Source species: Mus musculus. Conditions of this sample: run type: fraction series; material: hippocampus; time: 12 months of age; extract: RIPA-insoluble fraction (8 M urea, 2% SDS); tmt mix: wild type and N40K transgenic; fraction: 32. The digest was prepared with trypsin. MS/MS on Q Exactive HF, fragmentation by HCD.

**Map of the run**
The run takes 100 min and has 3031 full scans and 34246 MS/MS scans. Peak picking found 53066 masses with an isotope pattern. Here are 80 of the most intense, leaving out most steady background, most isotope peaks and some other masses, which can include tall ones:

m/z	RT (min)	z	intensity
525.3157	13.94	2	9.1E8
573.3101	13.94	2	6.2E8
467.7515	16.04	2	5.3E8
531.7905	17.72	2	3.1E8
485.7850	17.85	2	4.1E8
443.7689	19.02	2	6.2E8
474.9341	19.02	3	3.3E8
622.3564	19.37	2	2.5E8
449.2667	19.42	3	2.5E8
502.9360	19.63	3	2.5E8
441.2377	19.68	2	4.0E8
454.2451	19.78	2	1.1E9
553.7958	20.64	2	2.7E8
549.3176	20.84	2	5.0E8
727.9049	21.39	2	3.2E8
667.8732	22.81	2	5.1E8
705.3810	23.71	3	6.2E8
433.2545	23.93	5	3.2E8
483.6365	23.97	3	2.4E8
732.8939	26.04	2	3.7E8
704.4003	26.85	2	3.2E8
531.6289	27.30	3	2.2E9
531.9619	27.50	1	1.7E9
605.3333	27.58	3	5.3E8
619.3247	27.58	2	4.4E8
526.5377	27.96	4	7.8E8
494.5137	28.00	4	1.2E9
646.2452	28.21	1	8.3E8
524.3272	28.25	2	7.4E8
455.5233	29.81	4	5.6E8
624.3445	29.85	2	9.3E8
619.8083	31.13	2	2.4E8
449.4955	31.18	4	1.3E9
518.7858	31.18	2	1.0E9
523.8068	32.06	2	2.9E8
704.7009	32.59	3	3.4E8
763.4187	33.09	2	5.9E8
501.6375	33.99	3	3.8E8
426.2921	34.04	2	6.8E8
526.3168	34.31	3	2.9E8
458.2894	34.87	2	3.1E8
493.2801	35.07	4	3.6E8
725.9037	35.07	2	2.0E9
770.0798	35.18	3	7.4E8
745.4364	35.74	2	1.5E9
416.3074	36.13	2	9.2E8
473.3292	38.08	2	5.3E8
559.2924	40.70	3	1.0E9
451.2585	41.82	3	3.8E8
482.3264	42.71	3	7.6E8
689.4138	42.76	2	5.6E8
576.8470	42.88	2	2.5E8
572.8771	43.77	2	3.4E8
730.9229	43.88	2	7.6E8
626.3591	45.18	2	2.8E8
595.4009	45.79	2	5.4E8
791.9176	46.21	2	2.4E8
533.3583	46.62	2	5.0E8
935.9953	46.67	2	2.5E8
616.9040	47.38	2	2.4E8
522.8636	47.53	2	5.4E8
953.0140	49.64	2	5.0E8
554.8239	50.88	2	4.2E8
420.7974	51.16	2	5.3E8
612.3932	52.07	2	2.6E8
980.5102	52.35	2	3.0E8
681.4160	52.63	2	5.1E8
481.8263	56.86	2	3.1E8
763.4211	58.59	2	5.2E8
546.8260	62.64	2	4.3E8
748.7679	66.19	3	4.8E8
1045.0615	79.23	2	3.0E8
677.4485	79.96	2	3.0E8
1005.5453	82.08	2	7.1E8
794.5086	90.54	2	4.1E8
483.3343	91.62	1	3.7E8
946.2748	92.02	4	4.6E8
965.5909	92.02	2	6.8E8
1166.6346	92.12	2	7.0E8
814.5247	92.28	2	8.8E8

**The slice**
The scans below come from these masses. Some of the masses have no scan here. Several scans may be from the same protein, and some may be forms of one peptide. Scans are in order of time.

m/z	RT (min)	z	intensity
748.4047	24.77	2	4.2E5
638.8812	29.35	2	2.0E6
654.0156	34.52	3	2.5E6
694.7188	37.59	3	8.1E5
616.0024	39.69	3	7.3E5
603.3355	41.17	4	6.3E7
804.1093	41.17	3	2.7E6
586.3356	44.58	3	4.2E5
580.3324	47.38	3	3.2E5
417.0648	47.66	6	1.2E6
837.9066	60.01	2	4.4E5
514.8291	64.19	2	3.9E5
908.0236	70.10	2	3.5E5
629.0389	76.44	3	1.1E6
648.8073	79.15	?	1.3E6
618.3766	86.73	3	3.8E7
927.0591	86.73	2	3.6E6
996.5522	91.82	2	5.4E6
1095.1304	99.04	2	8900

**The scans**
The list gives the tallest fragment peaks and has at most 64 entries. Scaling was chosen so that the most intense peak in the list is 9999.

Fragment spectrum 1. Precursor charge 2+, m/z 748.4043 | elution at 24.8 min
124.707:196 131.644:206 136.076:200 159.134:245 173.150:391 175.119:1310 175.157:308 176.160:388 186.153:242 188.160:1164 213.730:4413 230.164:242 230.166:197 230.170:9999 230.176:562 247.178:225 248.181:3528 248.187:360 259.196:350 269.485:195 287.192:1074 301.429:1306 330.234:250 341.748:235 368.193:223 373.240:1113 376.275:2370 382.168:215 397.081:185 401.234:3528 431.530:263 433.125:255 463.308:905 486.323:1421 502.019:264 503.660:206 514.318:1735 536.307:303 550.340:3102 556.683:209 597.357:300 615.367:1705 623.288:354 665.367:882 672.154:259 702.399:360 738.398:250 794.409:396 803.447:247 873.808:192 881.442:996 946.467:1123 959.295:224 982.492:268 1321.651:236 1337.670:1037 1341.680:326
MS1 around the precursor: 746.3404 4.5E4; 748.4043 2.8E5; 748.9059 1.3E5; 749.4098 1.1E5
Assignment: [+229.1629]-GNLTSEDSSK[+229.1629]
Reliability: confident, 99%
From: Arf-GAP with Rho-GAP domain, ANK repeat and PH domain-containing protein 2 (Arap2, E9QP44)
Fragment ions:
mz,ion
230.170,tag ion
259.196,a1
287.192,b1
373.240,a2
376.275,y1
401.234,b2
463.308,y2
486.323,a3
514.318,b3
550.340,y3
597.357,b4-H2O
615.367,b4
665.367,y4
702.399,b5
794.409,y5
881.442,y6
946.467,b7
982.492,y7

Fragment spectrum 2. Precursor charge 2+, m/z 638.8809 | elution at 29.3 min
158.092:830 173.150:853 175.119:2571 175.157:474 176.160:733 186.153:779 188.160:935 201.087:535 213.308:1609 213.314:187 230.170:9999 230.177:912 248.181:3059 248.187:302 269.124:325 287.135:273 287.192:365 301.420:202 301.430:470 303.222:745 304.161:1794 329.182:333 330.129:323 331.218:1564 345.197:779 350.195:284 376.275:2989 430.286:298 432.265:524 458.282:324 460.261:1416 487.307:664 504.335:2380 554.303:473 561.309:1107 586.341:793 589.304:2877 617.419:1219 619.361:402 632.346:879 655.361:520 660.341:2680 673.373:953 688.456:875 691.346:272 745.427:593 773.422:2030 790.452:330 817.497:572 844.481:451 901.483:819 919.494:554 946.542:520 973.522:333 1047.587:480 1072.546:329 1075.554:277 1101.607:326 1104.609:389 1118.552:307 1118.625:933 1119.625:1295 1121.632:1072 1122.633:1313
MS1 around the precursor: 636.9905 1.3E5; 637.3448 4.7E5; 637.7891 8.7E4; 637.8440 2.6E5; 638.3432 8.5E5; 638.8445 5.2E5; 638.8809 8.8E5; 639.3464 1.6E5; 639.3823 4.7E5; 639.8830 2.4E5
Assignment: [+229.1629]-TEEALQK[+229.1629]
Reliability: confident, 99%
From: F-actin-uncapping protein LRRC16A (Carmil1, Q6EDY6)
Fragment ions:
mz,ion
230.170,tag ion
303.222,a1
330.129,int(EEA)
331.218,b1
376.275,y1
432.265,a2
460.261,b2
487.307,y2-NH3
504.335,y2
561.309,a3
589.304,b3
617.419,y3
632.346,a4
660.341,b4
688.456,y4
745.427,a5
773.422,b5
817.497,y5
901.483,b6
946.542,y6

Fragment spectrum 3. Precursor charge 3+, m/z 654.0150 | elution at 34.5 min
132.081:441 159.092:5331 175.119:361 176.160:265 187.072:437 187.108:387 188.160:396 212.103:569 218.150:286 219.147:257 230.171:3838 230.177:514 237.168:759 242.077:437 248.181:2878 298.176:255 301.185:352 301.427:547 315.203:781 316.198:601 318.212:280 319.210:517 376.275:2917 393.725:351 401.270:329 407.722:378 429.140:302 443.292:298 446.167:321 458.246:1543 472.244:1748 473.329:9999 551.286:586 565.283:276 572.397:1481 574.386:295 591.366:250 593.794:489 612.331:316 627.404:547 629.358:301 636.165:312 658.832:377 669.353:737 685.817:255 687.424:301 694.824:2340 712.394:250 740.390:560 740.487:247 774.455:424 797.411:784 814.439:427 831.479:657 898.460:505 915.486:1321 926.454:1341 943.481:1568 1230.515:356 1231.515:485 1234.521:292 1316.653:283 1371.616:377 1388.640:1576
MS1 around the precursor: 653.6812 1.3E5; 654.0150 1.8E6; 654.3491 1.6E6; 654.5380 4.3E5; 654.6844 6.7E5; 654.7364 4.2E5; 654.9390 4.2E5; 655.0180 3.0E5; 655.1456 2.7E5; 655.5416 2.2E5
Assignment: [+229.1629]-GRGEGAGEWGSDVPK[+229.1629]
Reliability: confident, 99%
From: non-specific serine/threonine protein kinase (Lmtk3, A0A3B2WCD2)
Fragment ions:
mz,ion
159.092,immonium W
187.072,int(GE)
230.171,tag ion
237.168,y2++
376.275,y1
407.722,b7++
443.292,b2
446.167,int(WGSD)
472.244,b8++
473.329,y2
565.283,b9++
572.397,y3
593.794,b10++
612.331,b4-NH3
629.358,b4
669.353,b5-NH3
685.817,b12-H2O++
687.424,y4
694.824,b12++
740.390,b6-NH3
774.455,y5
797.411,b7-NH3
814.439,b7
831.479,y6
915.486,a8
926.454,b8-NH3
943.481,b8
1371.616,b12-NH3
1388.640,b12

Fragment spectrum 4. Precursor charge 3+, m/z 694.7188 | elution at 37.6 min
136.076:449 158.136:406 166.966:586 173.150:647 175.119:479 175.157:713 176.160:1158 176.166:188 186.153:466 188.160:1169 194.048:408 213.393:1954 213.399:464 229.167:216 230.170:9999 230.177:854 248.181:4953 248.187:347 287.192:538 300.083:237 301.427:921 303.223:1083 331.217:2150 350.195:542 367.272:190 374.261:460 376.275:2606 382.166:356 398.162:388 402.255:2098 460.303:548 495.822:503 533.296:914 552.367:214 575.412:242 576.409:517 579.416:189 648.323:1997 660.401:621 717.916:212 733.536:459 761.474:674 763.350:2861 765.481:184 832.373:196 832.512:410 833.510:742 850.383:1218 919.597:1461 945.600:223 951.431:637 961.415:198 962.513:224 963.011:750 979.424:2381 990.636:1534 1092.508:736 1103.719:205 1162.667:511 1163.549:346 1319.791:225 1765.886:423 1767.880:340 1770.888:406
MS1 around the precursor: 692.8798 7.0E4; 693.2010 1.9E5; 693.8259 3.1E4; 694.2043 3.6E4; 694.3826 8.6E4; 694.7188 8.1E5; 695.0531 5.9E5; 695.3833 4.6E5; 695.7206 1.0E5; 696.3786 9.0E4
Assignment: [+229.1629]-TAMDN[+0.9840]SEIAGEK[+229.1629]K[+229.1629]
Reliability: confident, 99%
From: MICOS complex subunit Mic60 (Immt, Q8CAQ8)
Fragment ions:
mz,ion
230.170,tag ion
303.223,a1
331.217,b1
367.272,y2++
374.261,a2
376.275,y1
402.255,b2
460.303,y4++
495.822,y5++
533.296,b3
552.367,y6++
648.323,b4
660.401,y8++
717.916,y9++
733.536,y2
763.350,b5
832.373,b6-H2O
850.383,b6
919.597,y4
951.431,a7
961.415,b7-H2O
979.424,b7
990.636,y5
1092.508,b8
1103.719,y6
1163.549,b9
1319.791,y8

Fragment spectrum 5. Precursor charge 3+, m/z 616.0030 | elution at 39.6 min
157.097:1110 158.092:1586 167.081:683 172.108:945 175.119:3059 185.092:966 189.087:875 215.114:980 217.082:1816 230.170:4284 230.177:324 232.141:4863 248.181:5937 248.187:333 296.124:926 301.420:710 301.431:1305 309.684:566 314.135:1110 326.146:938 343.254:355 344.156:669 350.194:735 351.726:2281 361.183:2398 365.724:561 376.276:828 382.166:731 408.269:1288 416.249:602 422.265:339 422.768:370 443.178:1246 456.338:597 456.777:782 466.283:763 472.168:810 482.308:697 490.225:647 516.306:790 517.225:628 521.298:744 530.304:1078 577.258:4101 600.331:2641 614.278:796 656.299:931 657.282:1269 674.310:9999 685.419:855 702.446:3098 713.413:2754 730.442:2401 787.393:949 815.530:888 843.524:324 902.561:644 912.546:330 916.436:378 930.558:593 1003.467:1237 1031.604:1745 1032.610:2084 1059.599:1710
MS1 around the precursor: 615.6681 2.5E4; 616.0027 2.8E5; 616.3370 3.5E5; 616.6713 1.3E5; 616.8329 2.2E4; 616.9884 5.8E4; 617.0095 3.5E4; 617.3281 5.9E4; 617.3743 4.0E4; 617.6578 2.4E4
Assignment: [+229.1629]-RSSGLISELPSEEGR
Reliability: confident, 99%
From: F-actin-uncapping protein LRRC16A (Carmil1, Q6EDY6)
Fragment ions:
mz,ion
157.097,int(PS-CO)
158.092,y1-NH3
167.081,int(PS-H2O)
175.119,y1
185.092,int(PS)
189.087,int(SE-CO)
215.114,y2-NH3
217.082,int(SE)
230.170,tag ion
232.141,y2
296.124,int(PSE-H2O)
314.135,int(PSE)
344.156,y3-NH3
361.183,y3
365.724,b5++
422.265,b6++
443.178,int(PSEE)
456.777,b7-H2O++
490.225,y4
521.298,b8-H2O++
530.304,b8++
577.258,y5
600.331,b4-NH3
656.299,y6-H2O
657.282,y6-NH3
674.310,y6
702.446,a5
713.413,b5-NH3
730.442,b5
787.393,y7
815.530,a6
843.524,b6
902.561,a7
912.546,b7-H2O
916.436,y8
930.558,b7
1003.467,y9
1031.604,a8
1032.610,a8 isotope
1059.599,b8

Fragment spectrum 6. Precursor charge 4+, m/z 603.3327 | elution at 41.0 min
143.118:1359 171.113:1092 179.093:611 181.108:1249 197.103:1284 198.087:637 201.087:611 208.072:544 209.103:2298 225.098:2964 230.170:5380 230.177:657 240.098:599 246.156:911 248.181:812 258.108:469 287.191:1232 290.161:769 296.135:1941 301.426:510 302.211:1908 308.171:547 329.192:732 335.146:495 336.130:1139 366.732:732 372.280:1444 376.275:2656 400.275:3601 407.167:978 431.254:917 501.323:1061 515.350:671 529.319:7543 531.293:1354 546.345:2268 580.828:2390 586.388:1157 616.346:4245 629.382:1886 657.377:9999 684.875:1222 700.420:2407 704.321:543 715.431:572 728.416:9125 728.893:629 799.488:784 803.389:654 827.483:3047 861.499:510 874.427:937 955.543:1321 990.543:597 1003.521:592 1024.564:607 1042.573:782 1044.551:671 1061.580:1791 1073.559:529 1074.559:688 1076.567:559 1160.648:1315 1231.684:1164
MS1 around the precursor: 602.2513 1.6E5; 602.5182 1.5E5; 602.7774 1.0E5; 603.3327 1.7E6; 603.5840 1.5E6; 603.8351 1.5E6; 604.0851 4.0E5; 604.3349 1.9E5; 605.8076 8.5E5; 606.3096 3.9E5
Assignment: [+229.1629]-GIEQAVQSHAVAEEEARK[+229.1629]
Reliability: confident, 99%
From: MICOS complex subunit Mic60 (Immt, Q8CAQ8)
Fragment ions:
mz,ion
143.118,int(AV-CO)
171.113,int(AV)
181.108,int(HA-CO)
197.103,int(SH-CO)
201.087,int(AE)
209.103,int(HA)
225.098,int(SH)
230.170,tag ion
240.098,int(EQ-H2O)
258.108,int(EQ)
287.191,b1
296.135,int(SHA)
302.211,y3++
308.171,int(HAV)
366.732,y4++
372.280,a2
376.275,y1
400.275,b2
431.254,y5++
501.323,a3
515.350,y2-NH3
529.319,b3
531.293,y7++
580.828,y8++
586.388,y3-NH3
616.346,y9++
629.382,a4
657.377,b4
684.875,y10++
700.420,a5
715.431,y4-NH3
728.416,b5
799.488,a6
827.483,b6
861.499,y5
955.543,b7
990.543,y6
1024.564,b8-H2O
1042.573,b8
1044.551,y7-NH3
1061.580,y7
1160.648,y8
1231.684,y9

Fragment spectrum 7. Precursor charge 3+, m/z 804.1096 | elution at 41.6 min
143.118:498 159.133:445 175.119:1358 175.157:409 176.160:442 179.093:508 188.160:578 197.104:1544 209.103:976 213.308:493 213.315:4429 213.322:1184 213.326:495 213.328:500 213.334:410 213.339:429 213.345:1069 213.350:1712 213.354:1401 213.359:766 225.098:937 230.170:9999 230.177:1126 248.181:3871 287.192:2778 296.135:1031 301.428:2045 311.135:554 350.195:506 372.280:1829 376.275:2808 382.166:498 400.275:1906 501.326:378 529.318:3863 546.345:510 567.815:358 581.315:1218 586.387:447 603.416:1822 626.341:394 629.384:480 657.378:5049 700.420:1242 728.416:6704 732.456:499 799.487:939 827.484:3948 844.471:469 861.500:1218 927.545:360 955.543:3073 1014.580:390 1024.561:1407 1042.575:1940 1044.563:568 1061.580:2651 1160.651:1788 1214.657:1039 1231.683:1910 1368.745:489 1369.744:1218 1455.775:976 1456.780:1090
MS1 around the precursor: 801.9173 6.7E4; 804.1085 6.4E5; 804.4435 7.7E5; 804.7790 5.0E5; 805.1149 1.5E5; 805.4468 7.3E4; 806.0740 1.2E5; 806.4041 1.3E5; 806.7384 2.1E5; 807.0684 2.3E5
Same neutral mass as scan 6, in a different charge state. Recurring here: scan 6's b6, b7, b8, y1, y5, y7, y8 and y9.
Assignment: [+229.1629]-GIEQAVQSHAVAEEEARK[+229.1629]
Reliability: confident, 99%
From: MICOS complex subunit Mic60 (Immt, Q8CAQ8)
Fragment ions:
mz,ion
197.104,int(SH-CO)
209.103,int(HA)
225.098,int(SH)
230.170,tag ion
287.192,b1
296.135,int(SHA)
372.280,a2
376.275,y1
400.275,b2
501.326,a3
529.318,b3
581.315,b9-H2O++
586.387,y3-NH3
603.416,y3
629.384,a4
657.378,b4
700.420,a5
728.416,b5
732.456,y4
799.487,a6
827.484,b6
844.471,y5-NH3
861.500,y5
927.545,a7
955.543,b7
1014.580,a8
1024.561,b8-H2O
1042.575,b8
1044.563,y7-NH3
1061.580,y7
1160.651,y8
1214.657,y9-NH3
1231.683,y9
1368.745,y10
1455.775,y11
1456.780,y11 isotope

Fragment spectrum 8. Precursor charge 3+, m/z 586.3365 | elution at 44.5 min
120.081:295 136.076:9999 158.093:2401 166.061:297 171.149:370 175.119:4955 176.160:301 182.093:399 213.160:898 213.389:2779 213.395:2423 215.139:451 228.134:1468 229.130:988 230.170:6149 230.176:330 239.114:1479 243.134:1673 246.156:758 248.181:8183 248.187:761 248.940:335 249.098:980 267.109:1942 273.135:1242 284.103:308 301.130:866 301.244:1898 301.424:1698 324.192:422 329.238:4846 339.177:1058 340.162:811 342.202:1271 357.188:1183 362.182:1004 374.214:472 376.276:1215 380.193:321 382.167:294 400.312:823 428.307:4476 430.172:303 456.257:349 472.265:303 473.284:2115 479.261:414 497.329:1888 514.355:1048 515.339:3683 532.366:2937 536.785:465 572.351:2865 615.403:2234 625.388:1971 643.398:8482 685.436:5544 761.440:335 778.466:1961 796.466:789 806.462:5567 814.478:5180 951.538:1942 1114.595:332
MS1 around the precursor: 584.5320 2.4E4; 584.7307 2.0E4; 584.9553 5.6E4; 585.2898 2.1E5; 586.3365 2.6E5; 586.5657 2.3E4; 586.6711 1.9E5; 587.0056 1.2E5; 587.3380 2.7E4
Assignment: [+229.1629]-VVSQYHELVVQAR
Reliability: confident, 99%
From: MICOS complex subunit Mic60 (Immt, Q8CAQ8)
Fragment ions:
mz,ion
136.076,immonium Y
158.093,y1-NH3
175.119,y1
213.160,int(LV)
215.139,int(EL-CO)
228.134,int(VQ)
229.130,y2-NH3
230.170,tag ion
239.114,int(HE-CO)
243.134,int(EL)
246.156,y2
249.098,int(HE-H2O)
267.109,int(HE)
273.135,int(YH-CO)
301.130,int(YH)
301.244,a1
324.192,int(ELV-H2O)
329.238,b1
342.202,int(ELV)
357.188,y3-NH3
362.182,int(HEL-H2O)
374.214,y3
380.193,int(HEL)
400.312,a2
428.307,b2
430.172,int(YHE)
456.257,y4-NH3
472.265,b6++
473.284,y4
479.261,int(HELV)
497.329,b3-H2O
515.339,b3
536.785,b7++
572.351,y5
615.403,a4
625.388,b4-H2O
643.398,b4
685.436,y6
778.466,a5
796.466,y7-H2O
806.462,b5
814.478,y7
951.538,y8
1114.595,y9

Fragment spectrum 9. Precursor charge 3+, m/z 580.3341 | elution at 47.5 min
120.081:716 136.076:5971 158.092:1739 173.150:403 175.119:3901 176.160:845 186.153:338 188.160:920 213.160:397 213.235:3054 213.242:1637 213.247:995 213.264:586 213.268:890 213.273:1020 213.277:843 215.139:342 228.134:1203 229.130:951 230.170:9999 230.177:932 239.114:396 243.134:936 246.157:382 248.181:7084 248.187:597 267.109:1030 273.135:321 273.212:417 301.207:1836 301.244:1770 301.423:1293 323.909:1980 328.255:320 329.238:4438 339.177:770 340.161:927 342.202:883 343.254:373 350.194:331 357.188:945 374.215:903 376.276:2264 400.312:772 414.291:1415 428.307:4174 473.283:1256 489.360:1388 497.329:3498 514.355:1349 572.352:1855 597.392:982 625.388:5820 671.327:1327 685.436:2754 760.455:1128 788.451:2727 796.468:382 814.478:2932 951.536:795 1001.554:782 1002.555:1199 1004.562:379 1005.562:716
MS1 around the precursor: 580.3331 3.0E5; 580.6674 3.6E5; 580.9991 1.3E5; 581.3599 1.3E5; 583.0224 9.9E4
Against scan 8, the neutral mass is about 18.01 Da lighter. Shared peaks include scan 8's y1, y2, y3, y4, y5, y6, y7 and y8. Shifted by that mass: that scan's b3 to 497.329, b4 to 625.388, b5 to 788.451.
Assignment: [+229.1629]-VVS[-18.0106]QYHELVVQAR
Reliability: fairly confident, 90%
From: MICOS complex subunit Mic60 (Immt, Q8CAQ8)
Fragment ions:
mz,ion
136.076,immonium Y
158.092,y1-NH3
175.119,y1
213.160,int(LV)
215.139,int(EL-CO)
228.134,int(VQ)
229.130,y2-NH3
230.170,tag ion
239.114,int(HE-CO)
243.134,int(EL)
246.157,y2
267.109,int(HE)
301.244,a1
329.238,b1
342.202,int(ELV)
357.188,y3-NH3
374.215,y3
400.312,a2
428.307,b2
473.283,y4
497.329,b3
572.352,y5
597.392,a4
625.388,b4
685.436,y6
760.455,a5
788.451,b5
796.468,y7-H2O
814.478,y7
951.536,y8

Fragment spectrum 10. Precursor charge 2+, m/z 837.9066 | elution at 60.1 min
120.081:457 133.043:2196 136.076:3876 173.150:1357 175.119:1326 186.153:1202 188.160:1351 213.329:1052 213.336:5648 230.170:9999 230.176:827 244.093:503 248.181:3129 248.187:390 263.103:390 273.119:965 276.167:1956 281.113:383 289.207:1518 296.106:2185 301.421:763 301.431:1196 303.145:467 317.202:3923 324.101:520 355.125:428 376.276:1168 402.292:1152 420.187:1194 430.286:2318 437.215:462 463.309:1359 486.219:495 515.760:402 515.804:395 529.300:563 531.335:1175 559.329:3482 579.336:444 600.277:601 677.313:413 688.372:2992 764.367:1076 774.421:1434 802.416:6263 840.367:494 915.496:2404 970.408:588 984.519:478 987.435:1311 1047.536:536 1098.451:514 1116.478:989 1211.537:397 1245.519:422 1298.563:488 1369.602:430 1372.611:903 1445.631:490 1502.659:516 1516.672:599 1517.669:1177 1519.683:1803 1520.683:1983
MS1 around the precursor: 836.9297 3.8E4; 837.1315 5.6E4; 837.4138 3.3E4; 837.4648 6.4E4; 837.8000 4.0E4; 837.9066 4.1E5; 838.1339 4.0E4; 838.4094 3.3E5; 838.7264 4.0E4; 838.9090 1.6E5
Assignment: [+229.1629]-SLEENLC[+57.0215]YRDF
Reliability: confident, 99%
From: Testis-specific gene 10 protein (Tsga10, Q6NY15)
Fragment ions:
mz,ion
120.081,immonium F
133.043,immonium C(cam)
136.076,immonium Y
230.170,tag ion
263.103,y2-H2O
281.113,y2
289.207,a1
317.202,b1
402.292,a2
420.187,y3-NH3
430.286,b2
437.215,y3
486.219,int(LEEN)
531.335,a3
559.329,b3
600.277,y4
688.372,b4
774.421,a5
802.416,b5
915.496,b6
970.408,y7-NH3
987.435,y7
1116.478,y8
1245.519,y9

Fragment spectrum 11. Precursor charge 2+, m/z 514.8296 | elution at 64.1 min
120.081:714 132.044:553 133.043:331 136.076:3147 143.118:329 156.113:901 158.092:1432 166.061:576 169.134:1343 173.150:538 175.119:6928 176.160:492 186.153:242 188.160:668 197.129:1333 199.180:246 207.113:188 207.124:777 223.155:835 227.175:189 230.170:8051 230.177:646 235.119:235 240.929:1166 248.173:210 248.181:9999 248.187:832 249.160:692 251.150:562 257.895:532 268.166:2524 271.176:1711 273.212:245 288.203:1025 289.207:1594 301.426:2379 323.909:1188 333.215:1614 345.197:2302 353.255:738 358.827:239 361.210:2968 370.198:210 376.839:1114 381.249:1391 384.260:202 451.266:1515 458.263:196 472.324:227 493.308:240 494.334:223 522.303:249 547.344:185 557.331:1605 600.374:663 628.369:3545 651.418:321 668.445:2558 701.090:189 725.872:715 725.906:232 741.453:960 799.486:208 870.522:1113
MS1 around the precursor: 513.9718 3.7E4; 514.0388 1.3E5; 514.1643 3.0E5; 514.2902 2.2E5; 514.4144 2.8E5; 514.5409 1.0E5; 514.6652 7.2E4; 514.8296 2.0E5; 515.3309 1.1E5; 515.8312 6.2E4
Assignment: [+229.1629]-MPVALLR
Reliability: confident, 98%
From: Anaphase-promoting complex subunit 2 (Anapc2, Q8BZQ7)
Fragment ions:
mz,ion
158.092,y1-NH3
175.119,y1
230.170,tag ion
268.166,int(PVA)
271.176,y2-NH3
288.203,y2
333.215,a1
361.210,b1
381.249,int(PVAL)
384.260,y3-NH3
458.263,b2
472.324,y4
494.334,int(PVALL)
557.331,b3
600.374,a4
628.369,b4
651.418,y6-NH3
668.445,y6
741.453,b5

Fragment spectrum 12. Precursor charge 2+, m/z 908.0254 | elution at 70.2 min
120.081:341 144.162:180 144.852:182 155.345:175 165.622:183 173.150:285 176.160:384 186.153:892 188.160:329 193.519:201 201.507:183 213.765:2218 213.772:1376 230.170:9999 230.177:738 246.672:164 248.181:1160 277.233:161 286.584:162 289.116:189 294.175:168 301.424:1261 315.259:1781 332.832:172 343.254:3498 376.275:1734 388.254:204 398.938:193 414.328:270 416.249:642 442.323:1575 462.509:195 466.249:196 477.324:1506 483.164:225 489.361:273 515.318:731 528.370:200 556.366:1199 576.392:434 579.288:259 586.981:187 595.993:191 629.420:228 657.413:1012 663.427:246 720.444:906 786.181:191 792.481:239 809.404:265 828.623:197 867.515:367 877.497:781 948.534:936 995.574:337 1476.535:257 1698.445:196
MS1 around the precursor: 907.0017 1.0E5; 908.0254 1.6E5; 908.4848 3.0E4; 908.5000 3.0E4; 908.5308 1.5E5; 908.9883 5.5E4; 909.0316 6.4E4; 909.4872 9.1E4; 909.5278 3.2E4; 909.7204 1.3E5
Assignment: [+229.1629]-IVNTYGAFGSVTK[+229.1629]
Reliability: confident, 99%
From: Lipase maturation factor 1 (Lmf1, Q3U3R4)
Fragment ions:
mz,ion
120.081,immonium F
230.170,tag ion
315.259,a1
343.254,b1
376.275,y1
414.328,a2
442.323,b2
477.324,y2
528.370,a3
556.366,b3
576.392,y3
629.420,a4
657.413,b4
663.427,y4
720.444,y5
867.515,y6
877.497,b6
948.534,b7
995.574,y8

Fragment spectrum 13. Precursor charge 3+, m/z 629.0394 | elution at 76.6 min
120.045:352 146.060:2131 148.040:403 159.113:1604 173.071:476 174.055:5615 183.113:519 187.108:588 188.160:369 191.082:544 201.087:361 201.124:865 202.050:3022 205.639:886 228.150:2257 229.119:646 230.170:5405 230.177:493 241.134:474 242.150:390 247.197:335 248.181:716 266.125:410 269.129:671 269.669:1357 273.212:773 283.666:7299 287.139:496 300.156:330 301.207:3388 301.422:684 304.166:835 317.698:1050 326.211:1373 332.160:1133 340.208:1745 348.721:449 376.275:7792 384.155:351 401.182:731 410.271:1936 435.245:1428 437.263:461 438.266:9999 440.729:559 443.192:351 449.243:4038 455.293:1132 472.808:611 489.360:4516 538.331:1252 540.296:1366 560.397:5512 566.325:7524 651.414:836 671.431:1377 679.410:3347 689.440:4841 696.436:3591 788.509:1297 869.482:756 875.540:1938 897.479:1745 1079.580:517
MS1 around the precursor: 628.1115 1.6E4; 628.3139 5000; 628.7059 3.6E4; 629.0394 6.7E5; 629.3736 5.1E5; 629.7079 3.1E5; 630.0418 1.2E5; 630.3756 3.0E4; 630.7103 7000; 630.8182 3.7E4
Assignment: [+229.1629]-AHQLW[+31.9898]LSVEALK[+229.1629]
Reliability: fairly confident, 90%
From: MICOS complex subunit Mic60 (Immt, Q8CAQ8)
Fragment ions:
mz,ion
159.113,int(SV-CO)
183.113,int(LS-H2O)
187.108,int(SV)
201.087,int(EA)
201.124,int(LS)
229.119,int(VE)
230.170,tag ion
242.150,int(QL)
266.125,int(HQ)
273.212,a1
283.666,b3++
300.156,int(VEA)
301.207,b1
304.166,int(LW[+31.9898]-CO)
332.160,int(LW[+31.9898])
340.208,b4++
376.275,y1
410.271,a2
438.266,b2
440.729,b5-NH3++
449.243,b5++
489.360,y2
538.331,a3
540.296,b7-H2O++
560.397,y3
566.325,b3
651.414,a4
671.431,y4-H2O
679.410,b4
689.440,y4
788.509,y5
869.482,a5
875.540,y6
897.479,b5
1079.580,b7-H2O

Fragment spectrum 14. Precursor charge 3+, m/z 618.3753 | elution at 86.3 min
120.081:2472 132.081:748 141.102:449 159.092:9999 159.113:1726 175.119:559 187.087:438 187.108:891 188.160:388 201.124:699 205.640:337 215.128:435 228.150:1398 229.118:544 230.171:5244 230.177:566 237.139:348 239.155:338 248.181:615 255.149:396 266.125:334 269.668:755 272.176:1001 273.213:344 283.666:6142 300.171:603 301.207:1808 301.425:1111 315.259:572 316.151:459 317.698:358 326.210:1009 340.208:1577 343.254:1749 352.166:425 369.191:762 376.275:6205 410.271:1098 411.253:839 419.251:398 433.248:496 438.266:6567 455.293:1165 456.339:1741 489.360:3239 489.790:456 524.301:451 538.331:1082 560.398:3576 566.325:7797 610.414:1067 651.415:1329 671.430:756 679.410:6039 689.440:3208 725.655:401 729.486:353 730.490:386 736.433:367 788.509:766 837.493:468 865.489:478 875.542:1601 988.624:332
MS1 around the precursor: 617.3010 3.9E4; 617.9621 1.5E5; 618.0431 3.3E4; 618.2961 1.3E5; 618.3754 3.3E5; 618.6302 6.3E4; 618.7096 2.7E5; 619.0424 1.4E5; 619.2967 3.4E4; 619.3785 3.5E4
Against scan 13, the neutral mass is about 31.99 Da lighter. Shared peaks include that scan's b4, b4++, y1, y2, y3, y4, y5 and y6. Shifted by that mass, divided by the ion's charge: that scan's b5 to 865.489, b5++ to 433.248.
Assignment: [+229.1629]-AHQLWLSVEALK[+229.1629]
Reliability: confident, 99%
From: MICOS complex subunit Mic60 (Immt, Q8CAQ8)
Fragment ions:
mz,ion
159.092,immonium W
159.113,int(SV-CO)
187.108,int(SV)
201.124,int(LS)
229.118,int(VE)
230.171,tag ion
266.125,int(HQ)
272.176,int(LW-CO)
273.213,a1
283.666,b3++
300.171,int(LW)
301.207,b1
316.151,int(SVE)
340.208,b4++
376.275,y1
410.271,a2
433.248,b5++
438.266,b2
489.360,y2
489.790,b6++
524.301,b7-H2O++
538.331,a3
560.398,y3
566.325,b3
651.415,a4
671.430,y4-H2O
679.410,b4
689.440,y4
788.509,y5
837.493,a5
865.489,b5
875.542,y6
988.624,y7

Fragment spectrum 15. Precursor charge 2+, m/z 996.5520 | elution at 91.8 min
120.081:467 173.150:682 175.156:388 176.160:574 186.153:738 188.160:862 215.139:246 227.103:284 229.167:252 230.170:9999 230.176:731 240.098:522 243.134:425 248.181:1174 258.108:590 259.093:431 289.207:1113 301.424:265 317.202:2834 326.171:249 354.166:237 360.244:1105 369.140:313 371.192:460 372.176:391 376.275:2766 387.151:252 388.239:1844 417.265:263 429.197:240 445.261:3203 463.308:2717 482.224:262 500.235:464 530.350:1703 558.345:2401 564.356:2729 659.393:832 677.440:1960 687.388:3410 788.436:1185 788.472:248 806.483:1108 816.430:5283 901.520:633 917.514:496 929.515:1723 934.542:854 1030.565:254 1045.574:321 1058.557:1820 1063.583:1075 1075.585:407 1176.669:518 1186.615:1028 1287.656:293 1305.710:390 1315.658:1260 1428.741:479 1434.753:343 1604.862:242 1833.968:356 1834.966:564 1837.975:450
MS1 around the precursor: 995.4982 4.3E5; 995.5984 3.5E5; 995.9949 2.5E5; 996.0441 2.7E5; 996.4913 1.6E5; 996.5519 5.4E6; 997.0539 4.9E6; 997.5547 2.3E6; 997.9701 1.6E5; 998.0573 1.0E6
Assignment: [+229.1629]-SAGLEEIEQELTSK[+229.1629]
Reliability: confident, 99%
From: BCAS3 microtubule associated cell migration factor (Bcas3, Q8CCN5)
Fragment ions:
mz,ion
215.139,int(LT)
230.170,tag ion
240.098,int(EQ-H2O)
243.134,int(LE)
258.108,int(EQ)
259.093,int(EE)
289.207,a1
317.202,b1
354.166,int(LEE-H2O)
360.244,a2
369.140,int(EQE-H2O)
371.192,int(IEQ)
372.176,int(LEE)
376.275,y1
387.151,int(EQE)
388.239,b2
417.265,a3
429.197,int(GLEE)
445.261,b3
463.308,y2
500.235,int(EIEQ)
530.350,a4
558.345,b4
564.356,y3
659.393,a5
677.440,y4
687.388,b5
788.436,a6
788.472,y5-H2O
806.483,y5
816.430,b6
901.520,a7
917.514,y6-NH3
929.515,b7
934.542,y6
1030.565,a8
1045.574,y7-H2O
1058.557,b8
1063.583,y7
1176.669,y8
1186.615,b9
1287.656,a10
1305.710,y9
1315.658,b10
1428.741,b11
1434.753,y10
1604.862,y12

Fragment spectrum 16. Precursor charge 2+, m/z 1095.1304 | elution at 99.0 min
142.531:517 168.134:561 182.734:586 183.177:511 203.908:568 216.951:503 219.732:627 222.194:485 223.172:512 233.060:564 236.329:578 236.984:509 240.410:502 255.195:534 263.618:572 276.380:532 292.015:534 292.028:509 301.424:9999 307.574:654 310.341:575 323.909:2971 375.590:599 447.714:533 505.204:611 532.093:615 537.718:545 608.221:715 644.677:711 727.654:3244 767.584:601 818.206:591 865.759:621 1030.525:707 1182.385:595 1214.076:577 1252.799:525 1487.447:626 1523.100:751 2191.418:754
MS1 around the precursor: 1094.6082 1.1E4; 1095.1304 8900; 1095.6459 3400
Assignment: unidentified

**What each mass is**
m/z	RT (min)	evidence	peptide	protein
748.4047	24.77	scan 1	[+229.1629]-GNLTSEDSSK[+229.1629]	Arap2
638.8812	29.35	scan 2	[+229.1629]-TEEALQK[+229.1629]	Carmil1
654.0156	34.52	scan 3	[+229.1629]-GRGEGAGEWGSDVPK[+229.1629]	Lmtk3
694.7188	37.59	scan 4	[+229.1629]-TAMDN[+0.9840]SEIAGEK[+229.1629]K[+229.1629]	Immt
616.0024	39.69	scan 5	[+229.1629]-RSSGLISELPSEEGR	Carmil1
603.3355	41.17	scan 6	[+229.1629]-GIEQAVQSHAVAEEEARK[+229.1629]	Immt
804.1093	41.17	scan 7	[+229.1629]-GIEQAVQSHAVAEEEARK[+229.1629]	Immt
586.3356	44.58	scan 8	[+229.1629]-VVSQYHELVVQAR	Immt
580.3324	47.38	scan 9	[+229.1629]-VVS[-18.0106]QYHELVVQAR	Immt
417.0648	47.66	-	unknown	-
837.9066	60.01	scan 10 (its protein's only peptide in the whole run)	[+229.1629]-SLEENLC[+57.0215]YRDF	Tsga10 (rests on one peptide)
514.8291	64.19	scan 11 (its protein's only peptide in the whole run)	[+229.1629]-MPVALLR	Anapc2 (rests on one peptide)
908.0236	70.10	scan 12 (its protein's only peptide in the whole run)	[+229.1629]-IVNTYGAFGSVTK[+229.1629]	Lmf1 (rests on one peptide)
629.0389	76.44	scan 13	[+229.1629]-AHQLW[+31.9898]LSVEALK[+229.1629]	Immt
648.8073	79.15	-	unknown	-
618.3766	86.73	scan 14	[+229.1629]-AHQLWLSVEALK[+229.1629]	Immt
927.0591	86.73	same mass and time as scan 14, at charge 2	[+229.1629]-AHQLWLSVEALK[+229.1629]	Immt
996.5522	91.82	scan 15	[+229.1629]-SAGLEEIEQELTSK[+229.1629]	Bcas3
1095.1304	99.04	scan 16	unknown	-

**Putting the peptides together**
- Scans 2 and 5: 2 peptides of F-actin-uncapping protein LRRC16A (Carmil1, Q6EDY6). These scans cover residues 654-660 and 970-984 of its 1374 residues.
- Scans 4, 6, 7, 8, 9, 13 and 14: 4 peptides of MICOS complex subunit Mic60 (Immt, Q8CAQ8). These scans cover residues 257-269, 353-365 and 547-576 of its 757 residues.